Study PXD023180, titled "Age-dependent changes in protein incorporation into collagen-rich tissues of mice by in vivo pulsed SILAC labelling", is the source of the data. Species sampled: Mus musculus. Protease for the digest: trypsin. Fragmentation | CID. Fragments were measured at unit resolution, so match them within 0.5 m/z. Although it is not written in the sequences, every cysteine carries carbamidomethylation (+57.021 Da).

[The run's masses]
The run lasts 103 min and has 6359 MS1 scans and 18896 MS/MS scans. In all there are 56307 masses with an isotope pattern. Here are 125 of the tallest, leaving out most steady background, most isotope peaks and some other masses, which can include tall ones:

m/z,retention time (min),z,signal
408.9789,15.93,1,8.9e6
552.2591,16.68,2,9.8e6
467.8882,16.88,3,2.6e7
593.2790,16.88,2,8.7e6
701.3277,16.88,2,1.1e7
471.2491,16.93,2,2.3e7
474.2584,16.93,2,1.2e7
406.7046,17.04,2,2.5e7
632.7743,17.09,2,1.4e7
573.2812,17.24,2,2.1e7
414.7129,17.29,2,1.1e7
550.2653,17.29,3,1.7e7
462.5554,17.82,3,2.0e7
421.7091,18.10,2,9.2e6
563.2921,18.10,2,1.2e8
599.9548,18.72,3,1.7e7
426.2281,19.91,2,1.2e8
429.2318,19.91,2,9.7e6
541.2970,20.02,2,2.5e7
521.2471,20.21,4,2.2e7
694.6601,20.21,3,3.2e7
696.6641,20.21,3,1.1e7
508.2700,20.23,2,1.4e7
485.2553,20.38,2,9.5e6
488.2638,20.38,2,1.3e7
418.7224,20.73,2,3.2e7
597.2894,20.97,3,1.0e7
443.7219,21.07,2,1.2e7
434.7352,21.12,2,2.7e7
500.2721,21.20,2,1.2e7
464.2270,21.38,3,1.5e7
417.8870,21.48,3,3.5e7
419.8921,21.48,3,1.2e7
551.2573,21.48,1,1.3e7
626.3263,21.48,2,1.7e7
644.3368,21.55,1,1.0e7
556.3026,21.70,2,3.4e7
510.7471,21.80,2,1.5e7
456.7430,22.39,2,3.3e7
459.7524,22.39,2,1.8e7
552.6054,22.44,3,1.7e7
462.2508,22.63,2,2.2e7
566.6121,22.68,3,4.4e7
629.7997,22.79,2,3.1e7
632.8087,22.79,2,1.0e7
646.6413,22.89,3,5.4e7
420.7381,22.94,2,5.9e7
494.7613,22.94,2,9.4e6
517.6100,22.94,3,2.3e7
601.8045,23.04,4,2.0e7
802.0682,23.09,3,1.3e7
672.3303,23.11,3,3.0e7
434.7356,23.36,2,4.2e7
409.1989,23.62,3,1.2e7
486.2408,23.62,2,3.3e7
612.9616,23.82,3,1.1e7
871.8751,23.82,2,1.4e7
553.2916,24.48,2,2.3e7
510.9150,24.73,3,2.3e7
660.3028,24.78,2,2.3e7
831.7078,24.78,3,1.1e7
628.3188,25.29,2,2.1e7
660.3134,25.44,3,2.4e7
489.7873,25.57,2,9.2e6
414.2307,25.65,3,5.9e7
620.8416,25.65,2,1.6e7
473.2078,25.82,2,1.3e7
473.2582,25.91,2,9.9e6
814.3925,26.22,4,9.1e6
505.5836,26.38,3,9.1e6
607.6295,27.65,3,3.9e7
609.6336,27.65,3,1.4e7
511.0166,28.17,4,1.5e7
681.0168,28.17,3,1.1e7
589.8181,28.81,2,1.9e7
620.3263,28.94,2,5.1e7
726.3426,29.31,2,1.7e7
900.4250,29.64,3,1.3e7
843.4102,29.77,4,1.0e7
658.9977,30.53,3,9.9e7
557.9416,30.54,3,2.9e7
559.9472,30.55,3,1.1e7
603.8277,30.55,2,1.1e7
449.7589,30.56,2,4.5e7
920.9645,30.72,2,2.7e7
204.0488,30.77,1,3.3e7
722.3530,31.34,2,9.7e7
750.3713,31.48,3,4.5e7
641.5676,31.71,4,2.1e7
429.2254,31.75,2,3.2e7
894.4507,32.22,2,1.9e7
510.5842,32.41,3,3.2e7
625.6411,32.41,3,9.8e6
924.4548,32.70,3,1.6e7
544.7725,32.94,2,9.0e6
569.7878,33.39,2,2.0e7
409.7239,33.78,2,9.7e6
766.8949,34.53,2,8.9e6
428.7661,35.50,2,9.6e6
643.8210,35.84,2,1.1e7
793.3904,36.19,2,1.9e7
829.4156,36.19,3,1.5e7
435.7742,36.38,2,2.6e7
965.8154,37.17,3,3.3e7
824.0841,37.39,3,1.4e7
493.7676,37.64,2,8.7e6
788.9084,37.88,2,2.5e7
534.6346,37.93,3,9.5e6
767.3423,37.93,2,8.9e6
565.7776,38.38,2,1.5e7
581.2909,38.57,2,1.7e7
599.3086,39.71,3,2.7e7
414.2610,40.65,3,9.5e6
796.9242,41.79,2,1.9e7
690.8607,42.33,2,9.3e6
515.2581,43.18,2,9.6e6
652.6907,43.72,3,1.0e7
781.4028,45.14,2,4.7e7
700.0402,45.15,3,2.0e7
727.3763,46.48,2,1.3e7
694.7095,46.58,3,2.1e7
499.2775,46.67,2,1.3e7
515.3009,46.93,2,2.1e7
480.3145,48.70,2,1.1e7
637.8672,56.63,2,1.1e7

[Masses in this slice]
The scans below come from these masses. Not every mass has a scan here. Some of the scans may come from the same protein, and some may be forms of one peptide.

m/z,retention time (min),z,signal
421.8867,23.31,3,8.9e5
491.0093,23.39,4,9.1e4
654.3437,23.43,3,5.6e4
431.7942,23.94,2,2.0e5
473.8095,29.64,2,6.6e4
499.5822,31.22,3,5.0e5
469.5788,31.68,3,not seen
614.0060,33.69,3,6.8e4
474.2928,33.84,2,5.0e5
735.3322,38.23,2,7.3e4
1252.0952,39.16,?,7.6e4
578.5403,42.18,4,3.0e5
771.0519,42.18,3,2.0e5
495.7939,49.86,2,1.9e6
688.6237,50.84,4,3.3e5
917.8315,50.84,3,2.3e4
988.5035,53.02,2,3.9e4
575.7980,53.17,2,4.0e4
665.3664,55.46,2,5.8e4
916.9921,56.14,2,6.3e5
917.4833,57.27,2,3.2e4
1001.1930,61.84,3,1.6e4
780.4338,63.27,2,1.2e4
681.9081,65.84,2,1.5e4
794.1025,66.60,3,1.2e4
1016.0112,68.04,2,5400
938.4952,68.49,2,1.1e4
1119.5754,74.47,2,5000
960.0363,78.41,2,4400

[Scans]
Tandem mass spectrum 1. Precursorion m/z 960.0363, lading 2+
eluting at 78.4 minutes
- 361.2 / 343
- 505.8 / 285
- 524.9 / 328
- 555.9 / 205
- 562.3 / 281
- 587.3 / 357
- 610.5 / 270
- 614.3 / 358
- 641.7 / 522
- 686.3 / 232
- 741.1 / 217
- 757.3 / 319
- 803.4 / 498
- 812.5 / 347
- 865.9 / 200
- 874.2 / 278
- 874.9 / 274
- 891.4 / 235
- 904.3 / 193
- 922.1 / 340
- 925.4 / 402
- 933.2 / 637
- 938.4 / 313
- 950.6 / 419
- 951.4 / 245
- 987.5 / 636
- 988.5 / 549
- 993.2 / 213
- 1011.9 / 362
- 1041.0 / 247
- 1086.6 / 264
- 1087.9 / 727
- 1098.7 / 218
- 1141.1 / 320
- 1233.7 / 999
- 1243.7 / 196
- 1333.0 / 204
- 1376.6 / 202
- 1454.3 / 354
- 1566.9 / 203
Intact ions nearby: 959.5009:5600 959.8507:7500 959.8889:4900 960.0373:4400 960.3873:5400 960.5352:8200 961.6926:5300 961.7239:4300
Top candidate: LEQDTVFVLANYILFK[+6.0201] - 85%
Assignments:
b(5)	587.3
b(6)	686.3
y(6)	803.4
y(8)	987.5
y(9)	1086.6
y(10)	1233.7
b(12)-NH3	1376.6

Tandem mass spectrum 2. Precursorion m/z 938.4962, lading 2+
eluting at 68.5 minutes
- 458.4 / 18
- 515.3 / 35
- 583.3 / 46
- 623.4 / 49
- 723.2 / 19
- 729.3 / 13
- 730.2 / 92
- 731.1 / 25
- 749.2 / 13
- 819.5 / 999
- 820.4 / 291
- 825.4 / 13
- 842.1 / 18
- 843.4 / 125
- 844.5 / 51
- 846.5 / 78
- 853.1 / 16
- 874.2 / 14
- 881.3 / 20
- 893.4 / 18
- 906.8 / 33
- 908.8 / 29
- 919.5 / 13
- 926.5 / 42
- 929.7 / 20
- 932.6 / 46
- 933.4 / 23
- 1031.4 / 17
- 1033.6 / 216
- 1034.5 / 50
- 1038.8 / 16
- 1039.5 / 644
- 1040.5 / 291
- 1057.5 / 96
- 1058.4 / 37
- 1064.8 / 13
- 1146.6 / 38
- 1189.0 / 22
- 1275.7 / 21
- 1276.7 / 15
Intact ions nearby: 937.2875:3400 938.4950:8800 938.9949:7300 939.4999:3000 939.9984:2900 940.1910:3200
Top candidate: [+43.0058]-AVTQSAEITIPVTFEAR - 35%
Assignments:
b(6)-H2O	583.3
y(5)	623.4
b(7)	730.2
b(7) 13C	731.1
y(7)	819.5
y(7) 13C	820.4
b(8)-H2O	825.4
b(8)	843.4
b(8) 13C	844.5
b(9)-H2O	926.5
precursor-H2O++	929.7
y(8)	932.6
y(8) 13C	933.4
y(9)	1033.6
y(9) 13C	1034.5
b(10)-H2O	1039.5
b(10)-H2O 13C	1040.5
b(10)	1057.5
b(10) 13C	1058.4
y(10)	1146.6
y(11)	1275.7
y(11) 13C	1276.7

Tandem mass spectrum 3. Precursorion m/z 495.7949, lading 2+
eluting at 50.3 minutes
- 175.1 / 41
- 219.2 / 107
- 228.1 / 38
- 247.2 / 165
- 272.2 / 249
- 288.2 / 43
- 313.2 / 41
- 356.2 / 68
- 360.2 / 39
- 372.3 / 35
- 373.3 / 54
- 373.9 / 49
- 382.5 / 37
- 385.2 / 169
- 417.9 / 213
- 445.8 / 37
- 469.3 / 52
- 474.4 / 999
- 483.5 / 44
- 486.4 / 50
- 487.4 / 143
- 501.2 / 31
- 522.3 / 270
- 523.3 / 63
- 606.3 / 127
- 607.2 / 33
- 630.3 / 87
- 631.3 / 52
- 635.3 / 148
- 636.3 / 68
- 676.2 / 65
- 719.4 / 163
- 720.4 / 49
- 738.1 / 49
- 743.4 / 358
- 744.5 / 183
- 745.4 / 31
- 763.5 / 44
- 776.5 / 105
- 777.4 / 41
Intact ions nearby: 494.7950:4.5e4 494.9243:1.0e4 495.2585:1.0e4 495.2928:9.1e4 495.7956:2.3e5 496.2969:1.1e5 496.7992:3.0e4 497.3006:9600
Top candidate: [+43.0058]-LAQIHIPR - 90%
Assignments:
y(1)	175.1
b(2)	228.1
y(2)	272.2
b(3)	356.2
y(3)	385.2
y(7)++	417.9
b(4)	469.3
y(4)	522.3
y(4) 13C	523.3
b(5)	606.3
b(5) 13C	607.2
y(5)	635.3
y(5) 13C	636.3
b(6)	719.4
b(6) 13C	720.4
y(6)	763.5

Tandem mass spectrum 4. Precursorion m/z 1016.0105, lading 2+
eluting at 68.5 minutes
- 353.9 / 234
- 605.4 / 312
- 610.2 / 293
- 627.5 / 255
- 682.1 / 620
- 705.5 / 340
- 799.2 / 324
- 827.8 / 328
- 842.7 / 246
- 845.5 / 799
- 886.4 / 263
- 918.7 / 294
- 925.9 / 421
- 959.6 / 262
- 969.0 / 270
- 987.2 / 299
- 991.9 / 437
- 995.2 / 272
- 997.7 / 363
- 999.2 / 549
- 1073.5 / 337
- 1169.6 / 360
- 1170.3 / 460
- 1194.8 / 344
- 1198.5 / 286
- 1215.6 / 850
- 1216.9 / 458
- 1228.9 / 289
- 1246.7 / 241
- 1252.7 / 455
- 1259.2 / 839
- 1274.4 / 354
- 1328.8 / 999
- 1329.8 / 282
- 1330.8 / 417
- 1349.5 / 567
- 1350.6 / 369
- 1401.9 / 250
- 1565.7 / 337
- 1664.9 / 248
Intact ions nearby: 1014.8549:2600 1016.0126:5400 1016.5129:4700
Top candidate: NM[+15.9949]AEQIIQEIYSQVQSK[+6.0201] - 80%
Assignments:
y(7)	845.5
b(9)	1073.5
b(10)-NH3	1169.6
y(10)	1215.6
y(11)	1328.8
y(11) 13C	1329.8
b(11)	1349.5
b(11) 13C	1350.6

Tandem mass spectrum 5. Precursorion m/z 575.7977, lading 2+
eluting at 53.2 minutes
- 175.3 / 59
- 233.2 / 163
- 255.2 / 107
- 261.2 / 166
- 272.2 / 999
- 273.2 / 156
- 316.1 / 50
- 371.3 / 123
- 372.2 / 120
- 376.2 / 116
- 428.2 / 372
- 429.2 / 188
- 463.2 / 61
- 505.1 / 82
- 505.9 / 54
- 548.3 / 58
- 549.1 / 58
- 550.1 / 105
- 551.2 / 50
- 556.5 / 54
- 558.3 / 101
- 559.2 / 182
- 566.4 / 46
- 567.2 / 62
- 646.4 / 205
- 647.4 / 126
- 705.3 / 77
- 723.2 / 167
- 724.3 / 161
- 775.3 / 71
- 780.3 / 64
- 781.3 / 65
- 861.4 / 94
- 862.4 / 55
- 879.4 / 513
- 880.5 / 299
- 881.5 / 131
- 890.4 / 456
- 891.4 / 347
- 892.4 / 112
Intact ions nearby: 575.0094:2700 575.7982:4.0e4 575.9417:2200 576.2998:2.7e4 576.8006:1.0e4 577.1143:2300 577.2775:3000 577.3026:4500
Top candidate: LFDQ[+0.9840]AFGVPR - 98%
Assignments:
y(1)	175.3
a(2)	233.2
y(2)-NH3	255.2
b(2)	261.2
y(2)	272.2
y(3)	371.3
b(3)	376.2
y(4)	428.2
b(4)	505.1
a(5)	548.3
y(5)-NH3 or b(5)-H2O	558.3
b(5)-NH3	559.2
y(6)	646.4
b(6)-H2O	705.3
b(6)	723.2
y(7)	775.3
b(7)	780.3
b(8)-H2O	861.4
b(8)	879.4
b(8) 13C	880.5
y(8)	890.4

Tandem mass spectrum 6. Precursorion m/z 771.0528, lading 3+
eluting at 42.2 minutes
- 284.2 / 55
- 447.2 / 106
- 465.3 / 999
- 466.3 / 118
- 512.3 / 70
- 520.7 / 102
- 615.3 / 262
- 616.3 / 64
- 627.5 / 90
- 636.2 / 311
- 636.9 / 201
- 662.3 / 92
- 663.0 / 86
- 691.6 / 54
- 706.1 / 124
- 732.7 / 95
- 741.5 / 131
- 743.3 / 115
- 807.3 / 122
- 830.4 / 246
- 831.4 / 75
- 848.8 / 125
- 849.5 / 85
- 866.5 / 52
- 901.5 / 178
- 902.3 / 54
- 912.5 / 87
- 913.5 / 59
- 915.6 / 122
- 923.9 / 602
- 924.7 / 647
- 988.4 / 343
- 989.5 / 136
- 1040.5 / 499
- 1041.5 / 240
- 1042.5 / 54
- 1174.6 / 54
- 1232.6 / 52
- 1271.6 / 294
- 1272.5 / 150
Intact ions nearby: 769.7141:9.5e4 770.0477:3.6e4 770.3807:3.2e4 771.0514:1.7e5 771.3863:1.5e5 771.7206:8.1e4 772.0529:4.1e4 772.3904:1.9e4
Top candidate: DIK[+6.0201]HDPSLQPWSASYDPGSAK[+6.0201] - 99%
Assignments:
y(5)-H2O	447.2
y(5)	465.3
y(5) 13C	466.3
b(9)++	520.7
b(5)	615.3
b(5) 13C	616.3
y(12)++	636.2
b(11)++	662.3
b(12)++	706.1
b(13)-H2O++ or y(20)+++	732.7
b(13)++	741.5
y(7)	743.3
y(8)	830.4
y(8) 13C	831.4
y(16)++	848.8
b(15)++	866.5
y(9)	901.5
y(9) 13C	902.3
b(8)	912.5
b(8) 13C	913.5
b(16)++	923.9
y(10)	988.4
y(10) 13C	989.5
b(9)	1040.5
b(9) 13C	1041.5
y(11)	1174.6
y(12)	1271.6
y(12) 13C	1272.5

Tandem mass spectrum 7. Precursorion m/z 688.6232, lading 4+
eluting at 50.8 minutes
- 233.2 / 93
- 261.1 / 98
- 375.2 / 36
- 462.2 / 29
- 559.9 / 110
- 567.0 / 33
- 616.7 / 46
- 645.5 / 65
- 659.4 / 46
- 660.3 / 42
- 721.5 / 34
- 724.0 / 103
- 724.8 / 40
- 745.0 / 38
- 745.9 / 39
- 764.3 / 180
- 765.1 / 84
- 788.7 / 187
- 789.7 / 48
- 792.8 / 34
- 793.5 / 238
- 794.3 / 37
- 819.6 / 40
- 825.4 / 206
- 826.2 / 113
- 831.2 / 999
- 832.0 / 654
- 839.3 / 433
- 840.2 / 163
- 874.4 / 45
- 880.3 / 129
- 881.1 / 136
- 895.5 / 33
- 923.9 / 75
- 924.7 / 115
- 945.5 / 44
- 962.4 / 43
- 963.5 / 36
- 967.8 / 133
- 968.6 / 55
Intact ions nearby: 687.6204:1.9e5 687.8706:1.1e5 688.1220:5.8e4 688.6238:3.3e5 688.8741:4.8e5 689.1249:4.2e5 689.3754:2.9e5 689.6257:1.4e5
Top candidate: IFNSGADLSGITEENAPLK[+6.0201]LSQAVHK[+6.0201] - 99%
Assignments:
a(2)	233.2
b(2)	261.1
b(3)	375.2
b(4)	462.2
y(15)+++	559.9
y(10)++	567.0
y(12)++	659.4
y(20)+++	721.5
y(13)++	724.0
y(22)+++	764.3
y(14)++ or y(7)	788.7
y(23)+++	793.5
y(24)+++	831.2
y(15)++	839.3
y(25)+++	880.3
y(16)++	895.5
y(17)++	923.9
b(10)-NH3	945.5
b(10)	962.4
y(18)++	967.8

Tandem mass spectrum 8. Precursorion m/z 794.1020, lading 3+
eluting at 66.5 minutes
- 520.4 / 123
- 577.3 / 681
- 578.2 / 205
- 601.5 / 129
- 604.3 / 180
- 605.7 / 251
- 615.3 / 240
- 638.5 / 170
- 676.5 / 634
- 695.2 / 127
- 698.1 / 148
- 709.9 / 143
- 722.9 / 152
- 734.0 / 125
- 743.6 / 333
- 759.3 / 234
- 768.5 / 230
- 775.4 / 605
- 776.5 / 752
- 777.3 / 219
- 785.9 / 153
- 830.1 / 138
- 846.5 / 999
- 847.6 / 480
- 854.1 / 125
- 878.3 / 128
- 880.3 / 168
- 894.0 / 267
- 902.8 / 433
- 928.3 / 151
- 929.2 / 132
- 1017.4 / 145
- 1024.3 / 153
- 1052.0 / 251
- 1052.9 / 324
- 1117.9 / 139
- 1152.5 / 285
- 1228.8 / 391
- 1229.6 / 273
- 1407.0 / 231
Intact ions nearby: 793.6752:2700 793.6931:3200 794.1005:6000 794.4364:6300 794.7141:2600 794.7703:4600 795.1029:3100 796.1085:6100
Top candidate: YNTFGEALKQPDGIAVVGIFLK - 90%
Assignments:
y(4)	520.4
y(5)	577.3
y(5) 13C	578.2
y(12)++	615.3
y(6)	676.5
b(6)-NH3	695.2
y(7)	775.4
y(8)	846.5
y(8) 13C	847.6
b(17)++	902.8
y(18)++	928.3
y(20)++ or b(20)-H2O++	1052.0
b(21)++	1117.9
b(10)	1152.5
y(12)	1228.8
y(12) 13C	1229.6

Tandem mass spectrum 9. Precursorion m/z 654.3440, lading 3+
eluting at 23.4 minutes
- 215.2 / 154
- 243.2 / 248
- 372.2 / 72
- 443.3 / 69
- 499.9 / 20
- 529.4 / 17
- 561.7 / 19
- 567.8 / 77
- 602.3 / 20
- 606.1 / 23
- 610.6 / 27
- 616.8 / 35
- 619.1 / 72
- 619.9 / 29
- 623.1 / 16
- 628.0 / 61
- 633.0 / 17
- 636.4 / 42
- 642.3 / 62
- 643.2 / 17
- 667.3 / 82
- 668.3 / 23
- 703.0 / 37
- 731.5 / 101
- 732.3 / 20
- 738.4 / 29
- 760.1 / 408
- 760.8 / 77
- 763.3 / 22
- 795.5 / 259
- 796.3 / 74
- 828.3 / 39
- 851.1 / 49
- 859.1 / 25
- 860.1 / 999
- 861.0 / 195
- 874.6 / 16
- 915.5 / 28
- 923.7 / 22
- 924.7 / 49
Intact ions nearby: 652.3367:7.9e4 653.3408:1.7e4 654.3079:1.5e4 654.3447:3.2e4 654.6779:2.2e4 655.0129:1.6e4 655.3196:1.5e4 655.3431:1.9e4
Top candidate: LEEAGGATSVQIEMNKKR - 99%
Assignments:
a(2)	215.2
b(2)	243.2
b(3)	372.2
b(4)	443.3
y(11)++	667.3
y(12)++	703.0
y(13)++	731.5
y(14)++	760.1
y(15)++	795.5
y(16)-H2O++	851.1
y(16)++	860.1
b(10)	915.5
y(17)++	924.7

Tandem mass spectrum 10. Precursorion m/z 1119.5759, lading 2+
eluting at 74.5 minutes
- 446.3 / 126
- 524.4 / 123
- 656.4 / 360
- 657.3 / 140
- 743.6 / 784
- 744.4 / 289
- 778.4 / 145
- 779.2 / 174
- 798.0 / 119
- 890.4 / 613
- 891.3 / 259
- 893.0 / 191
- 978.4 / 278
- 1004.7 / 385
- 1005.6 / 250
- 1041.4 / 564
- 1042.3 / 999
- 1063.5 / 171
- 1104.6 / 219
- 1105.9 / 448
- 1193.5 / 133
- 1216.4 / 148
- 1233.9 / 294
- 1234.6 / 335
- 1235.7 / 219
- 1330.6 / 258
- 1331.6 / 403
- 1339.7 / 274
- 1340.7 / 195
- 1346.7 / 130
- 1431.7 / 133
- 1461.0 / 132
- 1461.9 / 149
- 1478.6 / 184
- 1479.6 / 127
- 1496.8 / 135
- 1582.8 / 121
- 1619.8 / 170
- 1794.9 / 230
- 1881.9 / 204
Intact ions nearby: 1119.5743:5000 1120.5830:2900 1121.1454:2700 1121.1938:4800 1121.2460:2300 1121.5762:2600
Top candidate: [+43.0058]-LSISGNYNLETLM[+15.9949]SPLGITR - 85%
Assignments:
y(4)	446.3
y(6)	656.4
y(6) 13C	657.3
y(7)	743.6
y(7) 13C	744.4
b(7)	778.4
y(8)	890.4
y(8) 13C	891.3
y(19)++	1041.4
y(10)	1104.6
y(11)	1233.9
b(12)-H2O	1330.6
b(12)-NH3	1331.6
y(12)	1346.7
y(13)	1461.0
y(13) 13C	1461.9
b(13)-NH3	1478.6
b(13)-NH3 13C	1479.6
b(14)	1582.8
y(16)	1794.9
y(17)	1881.9

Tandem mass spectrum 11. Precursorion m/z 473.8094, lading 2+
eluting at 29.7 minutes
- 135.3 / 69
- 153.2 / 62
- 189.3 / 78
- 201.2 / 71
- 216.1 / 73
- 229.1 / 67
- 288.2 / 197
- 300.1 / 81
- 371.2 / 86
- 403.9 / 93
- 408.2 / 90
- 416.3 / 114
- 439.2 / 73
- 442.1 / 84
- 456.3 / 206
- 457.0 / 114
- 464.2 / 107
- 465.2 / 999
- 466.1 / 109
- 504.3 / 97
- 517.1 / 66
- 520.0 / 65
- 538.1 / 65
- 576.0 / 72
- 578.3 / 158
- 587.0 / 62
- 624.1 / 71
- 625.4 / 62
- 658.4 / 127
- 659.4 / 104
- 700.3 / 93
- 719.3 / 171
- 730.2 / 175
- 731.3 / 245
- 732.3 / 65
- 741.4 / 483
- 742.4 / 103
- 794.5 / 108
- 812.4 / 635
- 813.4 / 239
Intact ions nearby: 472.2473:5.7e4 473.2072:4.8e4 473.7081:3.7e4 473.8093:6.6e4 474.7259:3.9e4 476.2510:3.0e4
Top candidate: K[+6.0201]AYGLALAK[+6.0201] - 99%
Assignments:
y(1)	153.2
y(7)++	371.2
y(4)	408.2
precursor-H2O++	465.2
y(5)-NH3	504.3
y(6)	578.3
y(7)	741.4
y(7) 13C	742.4
b(8)	794.5
y(8)	812.4
y(8) 13C	813.4

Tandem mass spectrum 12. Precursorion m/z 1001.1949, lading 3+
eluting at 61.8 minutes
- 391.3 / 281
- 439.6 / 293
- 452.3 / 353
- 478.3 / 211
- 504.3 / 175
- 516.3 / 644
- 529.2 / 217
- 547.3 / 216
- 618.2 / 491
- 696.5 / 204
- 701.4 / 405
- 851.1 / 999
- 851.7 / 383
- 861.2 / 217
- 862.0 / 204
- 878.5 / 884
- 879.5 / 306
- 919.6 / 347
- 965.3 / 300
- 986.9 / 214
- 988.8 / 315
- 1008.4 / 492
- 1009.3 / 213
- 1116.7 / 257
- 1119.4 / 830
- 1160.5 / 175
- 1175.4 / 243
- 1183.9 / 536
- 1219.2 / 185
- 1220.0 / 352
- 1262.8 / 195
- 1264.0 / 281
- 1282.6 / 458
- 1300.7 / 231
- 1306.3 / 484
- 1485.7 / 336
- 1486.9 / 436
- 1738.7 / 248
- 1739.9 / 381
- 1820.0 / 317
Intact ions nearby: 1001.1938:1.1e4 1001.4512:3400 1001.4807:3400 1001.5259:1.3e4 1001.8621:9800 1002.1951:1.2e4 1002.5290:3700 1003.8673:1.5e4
Top candidate: [+43.0058]-SLFSSAENEPPVPLVGNWRPPQPVKGR - 40%
Assignments:
b(3)	391.3
b(4)	478.3
b(5)-H2O	547.3
b(6)-H2O	618.2
y(12)++	696.5
y(15)++	851.1
y(8)	878.5
b(9)	1008.4
b(9) 13C	1009.3
y(20)++	1119.4
y(21)++	1183.9
y(22)++	1219.2
y(23)++	1262.8
b(23)-NH3++	1264.0
y(24)++	1306.3

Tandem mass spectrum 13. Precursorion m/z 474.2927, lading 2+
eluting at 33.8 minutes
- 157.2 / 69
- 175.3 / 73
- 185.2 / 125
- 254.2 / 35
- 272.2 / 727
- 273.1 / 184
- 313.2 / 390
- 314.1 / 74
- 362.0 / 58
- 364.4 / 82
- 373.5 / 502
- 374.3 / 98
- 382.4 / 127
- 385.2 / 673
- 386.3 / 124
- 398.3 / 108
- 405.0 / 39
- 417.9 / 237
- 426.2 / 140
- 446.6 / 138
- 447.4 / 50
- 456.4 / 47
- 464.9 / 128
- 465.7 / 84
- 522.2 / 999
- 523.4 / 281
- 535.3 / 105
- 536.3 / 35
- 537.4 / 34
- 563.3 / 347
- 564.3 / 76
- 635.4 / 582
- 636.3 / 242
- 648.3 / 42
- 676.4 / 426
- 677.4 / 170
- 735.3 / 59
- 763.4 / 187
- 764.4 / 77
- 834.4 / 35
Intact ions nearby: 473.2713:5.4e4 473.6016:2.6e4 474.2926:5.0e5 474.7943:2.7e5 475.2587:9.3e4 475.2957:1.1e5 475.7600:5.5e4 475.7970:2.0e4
Against scan 3, this peptide measures about 43.00 Da lighter. Shared peaks include that scan's y(1), y(2), y(3), y(4), y(5), y(6) and y(7)++. Moved by the same mass: scan 3's b(2) to 185.2, b(3) to 313.2, b(4) to 426.2, b(5) to 563.3, b(6) to 676.4.
Top candidate: LAQIHIPR - 99%
Assignments:
y(1)	175.3
b(2)	185.2
y(2)-H2O	254.2
y(2)	272.2
b(3)	313.2
y(6)++	382.4
y(3)	385.2
y(3) 13C	386.3
y(7)++	417.9
b(4)	426.2
y(4)	522.2
y(4) 13C	523.4
a(5)	535.3
b(5)	563.3
b(5) 13C	564.3
y(5)	635.4
y(5) 13C	636.3
a(6)	648.3
b(6)	676.4
b(6) 13C	677.4
y(6)	763.4
y(6) 13C	764.4
y(7)	834.4

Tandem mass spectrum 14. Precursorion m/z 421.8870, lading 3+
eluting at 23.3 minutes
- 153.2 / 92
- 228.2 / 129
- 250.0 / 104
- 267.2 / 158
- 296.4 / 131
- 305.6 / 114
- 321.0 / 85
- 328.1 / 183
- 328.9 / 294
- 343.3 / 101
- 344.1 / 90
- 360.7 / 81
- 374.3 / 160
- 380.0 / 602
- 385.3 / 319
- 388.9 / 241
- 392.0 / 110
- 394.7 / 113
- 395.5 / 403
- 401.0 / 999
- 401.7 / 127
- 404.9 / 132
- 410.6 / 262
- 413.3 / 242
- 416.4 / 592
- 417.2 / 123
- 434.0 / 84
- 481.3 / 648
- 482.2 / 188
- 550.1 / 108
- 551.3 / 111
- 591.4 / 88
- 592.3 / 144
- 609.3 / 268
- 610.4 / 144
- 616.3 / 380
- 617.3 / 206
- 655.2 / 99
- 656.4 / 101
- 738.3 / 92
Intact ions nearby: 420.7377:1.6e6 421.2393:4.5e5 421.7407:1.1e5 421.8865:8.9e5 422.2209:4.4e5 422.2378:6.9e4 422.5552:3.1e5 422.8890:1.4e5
Top candidate: M[+15.9949]QHLEQTLNK[+6.0201] - 95%
Assignments:
y(1)	153.2
y(2)	267.2
y(5)++	305.6
b(5)++	328.1
a(3)	385.3
b(3)	413.3
y(4)	481.3
y(4) 13C	482.2
y(5)-NH3	592.3
y(5)	609.3
b(5)	655.2
y(6)	738.3

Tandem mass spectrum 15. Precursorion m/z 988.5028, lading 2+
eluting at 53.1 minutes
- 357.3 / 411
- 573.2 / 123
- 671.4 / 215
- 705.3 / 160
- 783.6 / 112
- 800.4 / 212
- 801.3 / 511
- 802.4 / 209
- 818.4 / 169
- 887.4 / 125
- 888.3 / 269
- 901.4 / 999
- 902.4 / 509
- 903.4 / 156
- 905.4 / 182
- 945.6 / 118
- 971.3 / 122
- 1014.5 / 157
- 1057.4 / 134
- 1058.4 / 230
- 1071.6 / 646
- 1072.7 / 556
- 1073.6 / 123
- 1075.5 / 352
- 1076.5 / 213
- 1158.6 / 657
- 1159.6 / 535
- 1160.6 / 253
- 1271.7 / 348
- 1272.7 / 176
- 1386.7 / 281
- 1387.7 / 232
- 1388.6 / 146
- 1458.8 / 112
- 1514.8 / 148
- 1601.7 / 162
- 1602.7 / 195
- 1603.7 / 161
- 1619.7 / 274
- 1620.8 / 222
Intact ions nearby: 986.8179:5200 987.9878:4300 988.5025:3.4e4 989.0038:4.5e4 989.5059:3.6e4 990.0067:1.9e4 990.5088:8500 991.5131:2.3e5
Top candidate: IFNSGADLSGITEENAPLK - 99%
Assignments:
y(3)	357.3
b(6)-NH3	573.2
y(6)	671.4
b(7)	705.3
y(7) or b(8)-H2O	800.4
b(8)-NH3 or y(16)++	801.3
b(8)	818.4
b(9)-H2O	887.4
y(8)	901.4
y(8) 13C	902.4
b(9)	905.4
y(9)	1014.5
b(11)-H2O	1057.4
b(11)-NH3	1058.4
y(10)	1071.6
y(10) 13C	1072.7
b(11)	1075.5
b(11) 13C	1076.5
y(11)	1158.6
y(11) 13C	1159.6
y(12)	1271.7
y(12) 13C	1272.7
y(13)	1386.7
y(13) 13C	1387.7
y(15)	1514.8
b(16)-H2O or y(16)	1601.7
b(16)-NH3	1602.7
b(16)-NH3 13C	1603.7
b(16)	1619.7
b(16) 13C	1620.8

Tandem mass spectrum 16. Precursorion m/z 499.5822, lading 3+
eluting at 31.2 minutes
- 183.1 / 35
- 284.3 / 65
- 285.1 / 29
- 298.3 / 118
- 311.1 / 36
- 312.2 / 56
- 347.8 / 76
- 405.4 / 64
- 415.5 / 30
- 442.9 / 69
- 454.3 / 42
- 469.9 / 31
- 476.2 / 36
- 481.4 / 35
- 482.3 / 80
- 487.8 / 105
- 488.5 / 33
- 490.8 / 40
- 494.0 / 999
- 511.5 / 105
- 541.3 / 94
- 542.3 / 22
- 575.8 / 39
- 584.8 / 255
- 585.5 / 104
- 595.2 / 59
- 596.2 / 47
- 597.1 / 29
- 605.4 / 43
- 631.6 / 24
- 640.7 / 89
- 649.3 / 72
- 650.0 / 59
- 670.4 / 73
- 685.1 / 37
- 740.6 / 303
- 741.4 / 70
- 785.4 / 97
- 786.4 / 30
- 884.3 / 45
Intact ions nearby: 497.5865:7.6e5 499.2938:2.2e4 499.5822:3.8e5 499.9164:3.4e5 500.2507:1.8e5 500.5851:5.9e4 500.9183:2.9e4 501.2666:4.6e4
Top candidate: QAEFHVDESTTVK[+6.0201] - 99%
Assignments:
b(2)-NH3	183.1
b(5)-H2O++	298.3
b(3)-H2O	311.1
b(3)-NH3	312.2
y(8)++	442.9
y(4)	454.3
b(4)	476.2
precursor-H2O+++	494.0
y(9)++	511.5
y(5)	541.3
y(5) 13C	542.3
y(10)-H2O++	575.8
y(10)++	584.8
b(5)-H2O	595.2
y(11)-H2O++ or y(11)-NH3++	640.7
y(11)++	649.3
y(6)	670.4
y(12)++	685.1
y(7)	785.4
y(7) 13C	786.4

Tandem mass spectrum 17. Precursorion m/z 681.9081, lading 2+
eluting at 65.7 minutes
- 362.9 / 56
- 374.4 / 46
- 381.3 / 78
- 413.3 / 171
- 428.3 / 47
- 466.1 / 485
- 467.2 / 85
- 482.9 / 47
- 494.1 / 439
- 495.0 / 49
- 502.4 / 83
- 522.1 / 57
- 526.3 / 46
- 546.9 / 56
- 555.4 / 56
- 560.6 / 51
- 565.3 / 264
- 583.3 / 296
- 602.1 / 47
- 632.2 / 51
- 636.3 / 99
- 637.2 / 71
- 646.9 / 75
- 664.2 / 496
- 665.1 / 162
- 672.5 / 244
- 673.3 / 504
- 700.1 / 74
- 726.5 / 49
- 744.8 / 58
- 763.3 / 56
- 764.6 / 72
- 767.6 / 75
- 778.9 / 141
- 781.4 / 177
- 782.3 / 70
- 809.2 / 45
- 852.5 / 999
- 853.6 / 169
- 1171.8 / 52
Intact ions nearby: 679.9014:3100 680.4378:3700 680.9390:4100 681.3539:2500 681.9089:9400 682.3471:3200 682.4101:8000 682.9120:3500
Top candidate: QPDGIAVVGIFLK[+6.0201] - 99%
Assignments:
b(4)-NH3	381.3
y(3)	413.3
b(5)-NH3	494.1
b(5)-NH3 13C	495.0
y(4)	526.3
y(5)-H2O or b(6)-NH3	565.3
y(5)	583.3
b(7)-NH3	664.2
b(7)-NH3 13C	665.1
precursor-H2O++	673.3
b(8)-NH3	763.3
y(7)-NH3	764.6
y(7)	781.4
y(7) 13C	782.3
y(8)	852.5
y(8) 13C	853.6

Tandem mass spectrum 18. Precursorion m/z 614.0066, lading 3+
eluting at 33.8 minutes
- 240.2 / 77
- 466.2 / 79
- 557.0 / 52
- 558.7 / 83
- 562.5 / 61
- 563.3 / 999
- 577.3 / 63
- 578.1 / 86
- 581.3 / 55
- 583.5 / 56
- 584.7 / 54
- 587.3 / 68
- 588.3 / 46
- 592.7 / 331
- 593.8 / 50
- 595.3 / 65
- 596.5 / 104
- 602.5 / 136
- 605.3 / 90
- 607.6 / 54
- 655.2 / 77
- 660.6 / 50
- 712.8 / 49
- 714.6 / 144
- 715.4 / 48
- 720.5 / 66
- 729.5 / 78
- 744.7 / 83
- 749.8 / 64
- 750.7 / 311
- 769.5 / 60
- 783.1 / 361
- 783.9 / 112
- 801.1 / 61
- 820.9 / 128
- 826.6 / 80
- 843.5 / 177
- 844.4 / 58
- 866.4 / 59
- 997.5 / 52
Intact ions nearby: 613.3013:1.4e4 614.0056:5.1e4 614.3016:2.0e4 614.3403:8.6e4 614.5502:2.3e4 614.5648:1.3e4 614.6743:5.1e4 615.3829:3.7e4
Against scan 14, the neutral mass is about 576.36 Da heavier. The peaks in common include that scan's b(5). Shifted by that mass: scan 14's y(1) to 729.5 (y(6) here), y(2) to 843.5 (y(7) here).
Top candidate: M[+15.9949]QHLEQTLNK[+6.0201]ELISK[+6.0201] - 95%
Assignments:
y(2)	240.2
y(4)	466.2
b(14)+++	563.3
y(5)-H2O	577.3
y(5)	595.3
b(5)	655.2
y(12)++	714.6
y(6)	729.5
b(12)++	744.7
y(13)++	783.1
b(13)++	801.1
y(7)	843.5
b(7)-H2O	866.4
b(8)	997.5

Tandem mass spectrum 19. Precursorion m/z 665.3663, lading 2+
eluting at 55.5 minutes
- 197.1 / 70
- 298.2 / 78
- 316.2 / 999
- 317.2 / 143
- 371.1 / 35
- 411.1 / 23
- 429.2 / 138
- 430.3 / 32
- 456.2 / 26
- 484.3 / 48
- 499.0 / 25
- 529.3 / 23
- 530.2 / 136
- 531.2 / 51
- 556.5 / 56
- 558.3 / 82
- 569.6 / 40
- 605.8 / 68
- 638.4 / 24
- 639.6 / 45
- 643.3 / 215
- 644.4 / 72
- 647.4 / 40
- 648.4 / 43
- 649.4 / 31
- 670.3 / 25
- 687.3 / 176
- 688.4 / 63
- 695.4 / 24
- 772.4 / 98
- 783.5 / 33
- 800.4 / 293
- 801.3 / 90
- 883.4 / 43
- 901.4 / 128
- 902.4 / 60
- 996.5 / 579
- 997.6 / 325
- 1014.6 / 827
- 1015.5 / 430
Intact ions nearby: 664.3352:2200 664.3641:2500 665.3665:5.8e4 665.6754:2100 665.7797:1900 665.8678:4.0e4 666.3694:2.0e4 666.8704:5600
Top candidate: AVTQSAEITIPVT - 90%
Assignments:
y(3)-H2O	298.2
y(3)	316.2
y(4)	429.2
y(4) 13C	430.3
y(5)	530.2
y(5) 13C	531.2
b(6)	558.3
y(6)	643.3
y(6) 13C	644.4
b(7)-NH3	670.3
b(7)	687.3
b(7) 13C	688.4
y(7)	772.4
b(8)-NH3	783.5
b(8)	800.4
b(8) 13C	801.3
b(9)-H2O	883.4
b(9)	901.4
b(9) 13C	902.4
b(10)-H2O	996.5
b(10)-H2O 13C	997.6
b(10)	1014.6
b(10) 13C	1015.5

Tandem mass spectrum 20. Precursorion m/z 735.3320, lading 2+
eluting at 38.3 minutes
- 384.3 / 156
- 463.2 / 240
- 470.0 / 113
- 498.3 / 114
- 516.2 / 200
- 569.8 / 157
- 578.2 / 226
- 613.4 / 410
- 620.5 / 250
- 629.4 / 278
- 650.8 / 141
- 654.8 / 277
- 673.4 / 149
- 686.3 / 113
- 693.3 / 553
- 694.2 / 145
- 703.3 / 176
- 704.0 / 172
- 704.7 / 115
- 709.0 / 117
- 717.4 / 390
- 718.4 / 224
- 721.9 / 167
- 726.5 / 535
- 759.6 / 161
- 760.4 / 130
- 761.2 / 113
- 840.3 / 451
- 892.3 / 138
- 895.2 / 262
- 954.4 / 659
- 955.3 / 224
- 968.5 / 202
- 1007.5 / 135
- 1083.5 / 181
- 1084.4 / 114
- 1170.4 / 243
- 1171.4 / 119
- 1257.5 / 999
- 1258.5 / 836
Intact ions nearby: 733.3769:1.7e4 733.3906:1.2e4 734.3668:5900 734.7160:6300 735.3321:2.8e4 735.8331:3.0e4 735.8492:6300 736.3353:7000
Top candidate: LVSSENFDDYM[+15.9949]K[+6.0201] - 99%
Assignments:
y(3)	463.2
b(5)-H2O	498.3
b(5)	516.2
y(4)	578.2
y(10)++	629.4
y(5)	693.3
y(5) 13C	694.2
precursor-H2O++	726.5
y(6)	840.3
b(8)	892.3
y(7)	954.4
y(7) 13C	955.3
b(9)	1007.5
y(8)	1083.5
y(8) 13C	1084.4
y(9) or b(10)	1170.4
y(10)	1257.5
y(10) 13C	1258.5

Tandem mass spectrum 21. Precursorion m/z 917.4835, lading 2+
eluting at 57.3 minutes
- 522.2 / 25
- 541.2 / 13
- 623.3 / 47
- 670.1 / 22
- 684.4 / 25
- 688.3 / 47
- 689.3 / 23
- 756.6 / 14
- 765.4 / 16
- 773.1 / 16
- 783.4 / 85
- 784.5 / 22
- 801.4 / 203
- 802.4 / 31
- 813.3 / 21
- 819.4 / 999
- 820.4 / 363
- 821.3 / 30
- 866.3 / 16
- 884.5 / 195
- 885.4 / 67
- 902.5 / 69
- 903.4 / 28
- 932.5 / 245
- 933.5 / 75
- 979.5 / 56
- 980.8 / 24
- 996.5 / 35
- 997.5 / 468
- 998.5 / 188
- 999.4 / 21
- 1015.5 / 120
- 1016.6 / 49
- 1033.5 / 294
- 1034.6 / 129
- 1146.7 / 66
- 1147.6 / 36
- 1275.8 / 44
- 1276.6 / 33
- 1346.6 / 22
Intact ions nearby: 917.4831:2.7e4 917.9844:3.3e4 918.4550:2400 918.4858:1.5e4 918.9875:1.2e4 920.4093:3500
Top candidate: AVTQ[+0.9840]SAEITIPVTFEAR - 95%
Assignments:
y(4)	522.2
b(6)-H2O	541.2
y(5)	623.3
b(7)	688.3
b(7) 13C	689.3
b(8)-H2O	783.4
b(8)	801.4
y(7)	819.4
y(7) 13C	820.4
b(9)-H2O	884.5
b(9)	902.5
b(9) 13C	903.4
y(8)	932.5
y(8) 13C	933.5
b(10)-H2O	997.5
b(10)	1015.5
y(9)	1033.5
y(9) 13C	1034.6
y(10)	1146.7
y(10) 13C	1147.6
y(11)	1275.8
y(11) 13C	1276.6

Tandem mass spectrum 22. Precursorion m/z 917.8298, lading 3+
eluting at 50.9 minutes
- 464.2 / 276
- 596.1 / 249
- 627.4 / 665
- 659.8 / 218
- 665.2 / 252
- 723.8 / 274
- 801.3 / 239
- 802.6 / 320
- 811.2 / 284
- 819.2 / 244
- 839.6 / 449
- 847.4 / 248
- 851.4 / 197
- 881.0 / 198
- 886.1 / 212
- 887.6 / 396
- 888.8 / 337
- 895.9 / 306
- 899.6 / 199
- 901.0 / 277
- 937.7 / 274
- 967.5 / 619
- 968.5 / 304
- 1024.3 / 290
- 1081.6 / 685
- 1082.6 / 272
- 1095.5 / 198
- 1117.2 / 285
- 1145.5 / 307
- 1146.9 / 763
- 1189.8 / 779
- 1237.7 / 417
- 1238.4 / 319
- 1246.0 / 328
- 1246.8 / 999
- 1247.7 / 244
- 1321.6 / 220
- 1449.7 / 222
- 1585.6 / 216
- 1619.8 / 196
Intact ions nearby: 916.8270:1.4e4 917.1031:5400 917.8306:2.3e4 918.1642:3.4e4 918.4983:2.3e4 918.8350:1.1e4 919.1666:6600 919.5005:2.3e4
Same neutral mass as scan 7, at another charge and at about the same time. Recurring here: scan 7's y(12)++, y(13)++, y(16)++ and y(18)++.
Top candidate: IFNSGADLSGITEENAPLK[+6.0201]LSQAVHK[+6.0201] - 90%
Assignments:
y(12)++	659.8
y(13)++	723.8
b(8)-NH3 or b(16)-H2O++	801.3
y(16)++	895.9
y(18)++	967.5
y(19)++	1024.3
y(20)++	1081.6
y(21)++	1117.2
y(22)++	1145.5
b(22)++	1146.9
y(24)++	1246.0
b(16)	1619.8

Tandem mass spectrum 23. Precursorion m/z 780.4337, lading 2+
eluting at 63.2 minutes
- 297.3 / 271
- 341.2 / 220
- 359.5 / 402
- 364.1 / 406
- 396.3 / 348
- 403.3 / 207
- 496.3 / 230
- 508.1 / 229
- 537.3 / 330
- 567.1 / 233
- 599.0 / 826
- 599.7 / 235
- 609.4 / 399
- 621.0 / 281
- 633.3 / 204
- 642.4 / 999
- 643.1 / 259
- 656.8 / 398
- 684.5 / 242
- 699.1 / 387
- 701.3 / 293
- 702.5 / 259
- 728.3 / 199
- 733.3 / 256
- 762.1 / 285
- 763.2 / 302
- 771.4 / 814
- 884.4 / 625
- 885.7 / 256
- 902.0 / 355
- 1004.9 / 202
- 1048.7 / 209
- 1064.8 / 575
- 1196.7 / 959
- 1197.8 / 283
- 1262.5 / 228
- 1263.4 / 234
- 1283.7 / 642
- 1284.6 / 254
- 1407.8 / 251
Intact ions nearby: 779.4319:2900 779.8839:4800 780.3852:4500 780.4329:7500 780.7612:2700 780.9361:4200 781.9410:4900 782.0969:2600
Top candidate: LYSPSQIGAFVLMK[+6.0201] - 99%
Assignments:
b(3)	364.1
y(4)	496.3
y(11)++	599.0
y(12)++	642.4
y(8)	884.4
y(11)	1196.7
y(11) 13C	1197.8
y(12)	1283.7
y(12) 13C	1284.6
b(13)	1407.8

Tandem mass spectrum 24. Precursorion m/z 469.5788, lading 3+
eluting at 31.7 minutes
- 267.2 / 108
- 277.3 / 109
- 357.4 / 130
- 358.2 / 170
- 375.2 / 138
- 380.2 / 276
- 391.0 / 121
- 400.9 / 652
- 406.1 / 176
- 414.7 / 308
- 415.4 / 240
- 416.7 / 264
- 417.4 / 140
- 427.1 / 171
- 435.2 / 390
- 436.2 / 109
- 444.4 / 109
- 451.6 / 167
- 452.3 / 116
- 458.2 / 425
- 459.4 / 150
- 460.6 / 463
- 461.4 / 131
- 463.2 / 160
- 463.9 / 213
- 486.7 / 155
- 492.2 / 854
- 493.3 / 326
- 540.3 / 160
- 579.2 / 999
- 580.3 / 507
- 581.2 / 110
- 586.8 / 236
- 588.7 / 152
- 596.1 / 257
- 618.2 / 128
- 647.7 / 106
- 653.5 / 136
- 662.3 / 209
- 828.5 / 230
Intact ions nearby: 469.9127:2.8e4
Top candidate: SM[+15.9949]LRGGPLSGPYR - 99%
Assignments:
b(7)++	358.2
b(8)++	414.7
y(3)	435.2
y(3) 13C	436.2
y(9)++	452.3
b(9)++	458.2
precursor-H2O+++	463.9
b(10)++	486.7
y(4)	492.2
y(4) 13C	493.3
y(5)	579.2
y(5) 13C	580.3
y(11)++	586.8
b(6)	618.2
b(8)	828.5

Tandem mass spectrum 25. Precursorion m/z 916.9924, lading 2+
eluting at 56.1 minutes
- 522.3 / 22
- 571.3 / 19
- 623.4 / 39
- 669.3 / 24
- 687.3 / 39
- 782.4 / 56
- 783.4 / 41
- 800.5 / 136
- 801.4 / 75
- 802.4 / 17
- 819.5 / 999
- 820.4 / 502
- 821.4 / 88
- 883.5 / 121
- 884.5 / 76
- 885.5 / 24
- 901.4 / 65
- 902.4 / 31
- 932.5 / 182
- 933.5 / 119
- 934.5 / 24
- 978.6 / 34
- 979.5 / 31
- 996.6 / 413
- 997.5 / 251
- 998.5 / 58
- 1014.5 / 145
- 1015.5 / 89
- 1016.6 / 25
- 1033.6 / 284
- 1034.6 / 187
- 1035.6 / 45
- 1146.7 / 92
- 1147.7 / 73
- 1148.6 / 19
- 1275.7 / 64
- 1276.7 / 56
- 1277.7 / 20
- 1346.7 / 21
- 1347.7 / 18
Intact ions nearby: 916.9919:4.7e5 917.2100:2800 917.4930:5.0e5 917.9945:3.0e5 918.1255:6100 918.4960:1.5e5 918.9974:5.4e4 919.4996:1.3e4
Compared with scan 21, the neutral mass is about 0.98 Da lighter. Shared peaks include scan 21's y(4), y(5), y(7), y(8), y(9), y(10) and y(11).
Top candidate: AVTQSAEITIPVTFEAR - 99%
Assignments:
y(4)	522.3
y(5)	623.4
b(7)-H2O	669.3
b(7)	687.3
b(8)-H2O	782.4
b(8)	800.5
y(7)	819.5
y(7) 13C	820.4
b(9)-H2O	883.5
b(9)	901.4
b(9) 13C	902.4
y(8)	932.5
y(8) 13C	933.5
b(10)-H2O	996.6
b(10)	1014.5
y(9)	1033.6
y(9) 13C	1034.6
y(10)	1146.7
y(10) 13C	1147.7
y(11)	1275.7
y(11) 13C	1276.7
y(12)	1346.7
y(12) 13C	1347.7

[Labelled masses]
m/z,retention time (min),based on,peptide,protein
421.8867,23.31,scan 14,M[+15.9949]QHLEQTLNK[+6.0201],Serpina1e (or a close relative)
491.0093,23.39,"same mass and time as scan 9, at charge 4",LEEAGGATSVQIEMNKKR,Myh6 (or a close relative)
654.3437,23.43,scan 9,LEEAGGATSVQIEMNKKR,Myh6 (or a close relative)
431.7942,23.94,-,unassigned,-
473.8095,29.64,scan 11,K[+6.0201]AYGLALAK[+6.0201],Tkt
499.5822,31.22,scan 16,QAEFHVDESTTVK[+6.0201],Serpina1e
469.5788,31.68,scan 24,SM[+15.9949]LRGGPLSGPYR,Ca3
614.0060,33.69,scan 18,M[+15.9949]QHLEQTLNK[+6.0201]ELISK[+6.0201],Serpina1e (or a close relative)
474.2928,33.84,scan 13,LAQIHIPR,Serpina1e
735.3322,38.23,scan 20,LVSSENFDDYM[+15.9949]K[+6.0201],Fabp4
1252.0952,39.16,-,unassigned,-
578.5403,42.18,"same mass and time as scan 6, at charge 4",DIK[+6.0201]HDPSLQPWSASYDPGSAK[+6.0201],Ca3
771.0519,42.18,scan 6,DIK[+6.0201]HDPSLQPWSASYDPGSAK[+6.0201],Ca3
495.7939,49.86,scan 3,[+43.0058]-LAQIHIPR,Serpina1e
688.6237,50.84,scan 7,IFNSGADLSGITEENAPLK[+6.0201]LSQAVHK[+6.0201],Serpina1e
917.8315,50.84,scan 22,IFNSGADLSGITEENAPLK[+6.0201]LSQAVHK[+6.0201],Serpina1e
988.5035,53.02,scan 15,IFNSGADLSGITEENAPLK,Serpina1e
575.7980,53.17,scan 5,LFDQ[+0.9840]AFGVPR,Hspb1
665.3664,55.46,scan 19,AVTQSAEITIPVT,Hspb1
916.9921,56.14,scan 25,AVTQSAEITIPVTFEAR,Hspb1
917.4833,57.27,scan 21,AVTQ[+0.9840]SAEITIPVTFEAR,Hspb1
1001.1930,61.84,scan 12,[+43.0058]-SLFSSAENEPPVPLVGNWRPPQPVKGR (only a guess),"Ca3, if the peptide is right"
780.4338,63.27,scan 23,LYSPSQIGAFVLMK[+6.0201],Hspa9
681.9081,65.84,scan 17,QPDGIAVVGIFLK[+6.0201],Ca3
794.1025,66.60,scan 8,YNTFGEALKQPDGIAVVGIFLK,Ca3
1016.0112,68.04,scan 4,NM[+15.9949]AEQIIQEIYSQVQSK[+6.0201] (uncertain),"Tkt, if the peptide is right"
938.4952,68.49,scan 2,[+43.0058]-AVTQSAEITIPVTFEAR (only a guess),"Hspb1, if the peptide is right"
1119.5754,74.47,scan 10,[+43.0058]-LSISGNYNLETLM[+15.9949]SPLGITR,Serpina1e
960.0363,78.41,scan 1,LEQDTVFVLANYILFK[+6.0201],Serpina1e

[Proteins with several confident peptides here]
- Scans 1, 3, 7, 10, 13, 14, 15, 16, 18 and 22: 8 peptides of Alpha-1-antitrypsin 1-5 (Serpina1e, Q00898). These scans cover residues 194-209, 223-235, 278-292 and 301-354 of its 413 residues. 2 of the peptides could also come from a close relative.
- Scans 5, 19, 21 and 25: 3 peptides of Heat shock protein beta-1 (Hspb1, P14602). These scans cover residues 29-38 and 176-192 of its 209 residues. Scan 2 may belong here too.
- Scans 6, 8, 17 and 24: 4 peptides of Carbonic anhydrase 3 (Ca3, P16015). These scans cover residues 37-57, 77-89 and 127-148 of its 260 residues. Scan 12 may belong here too.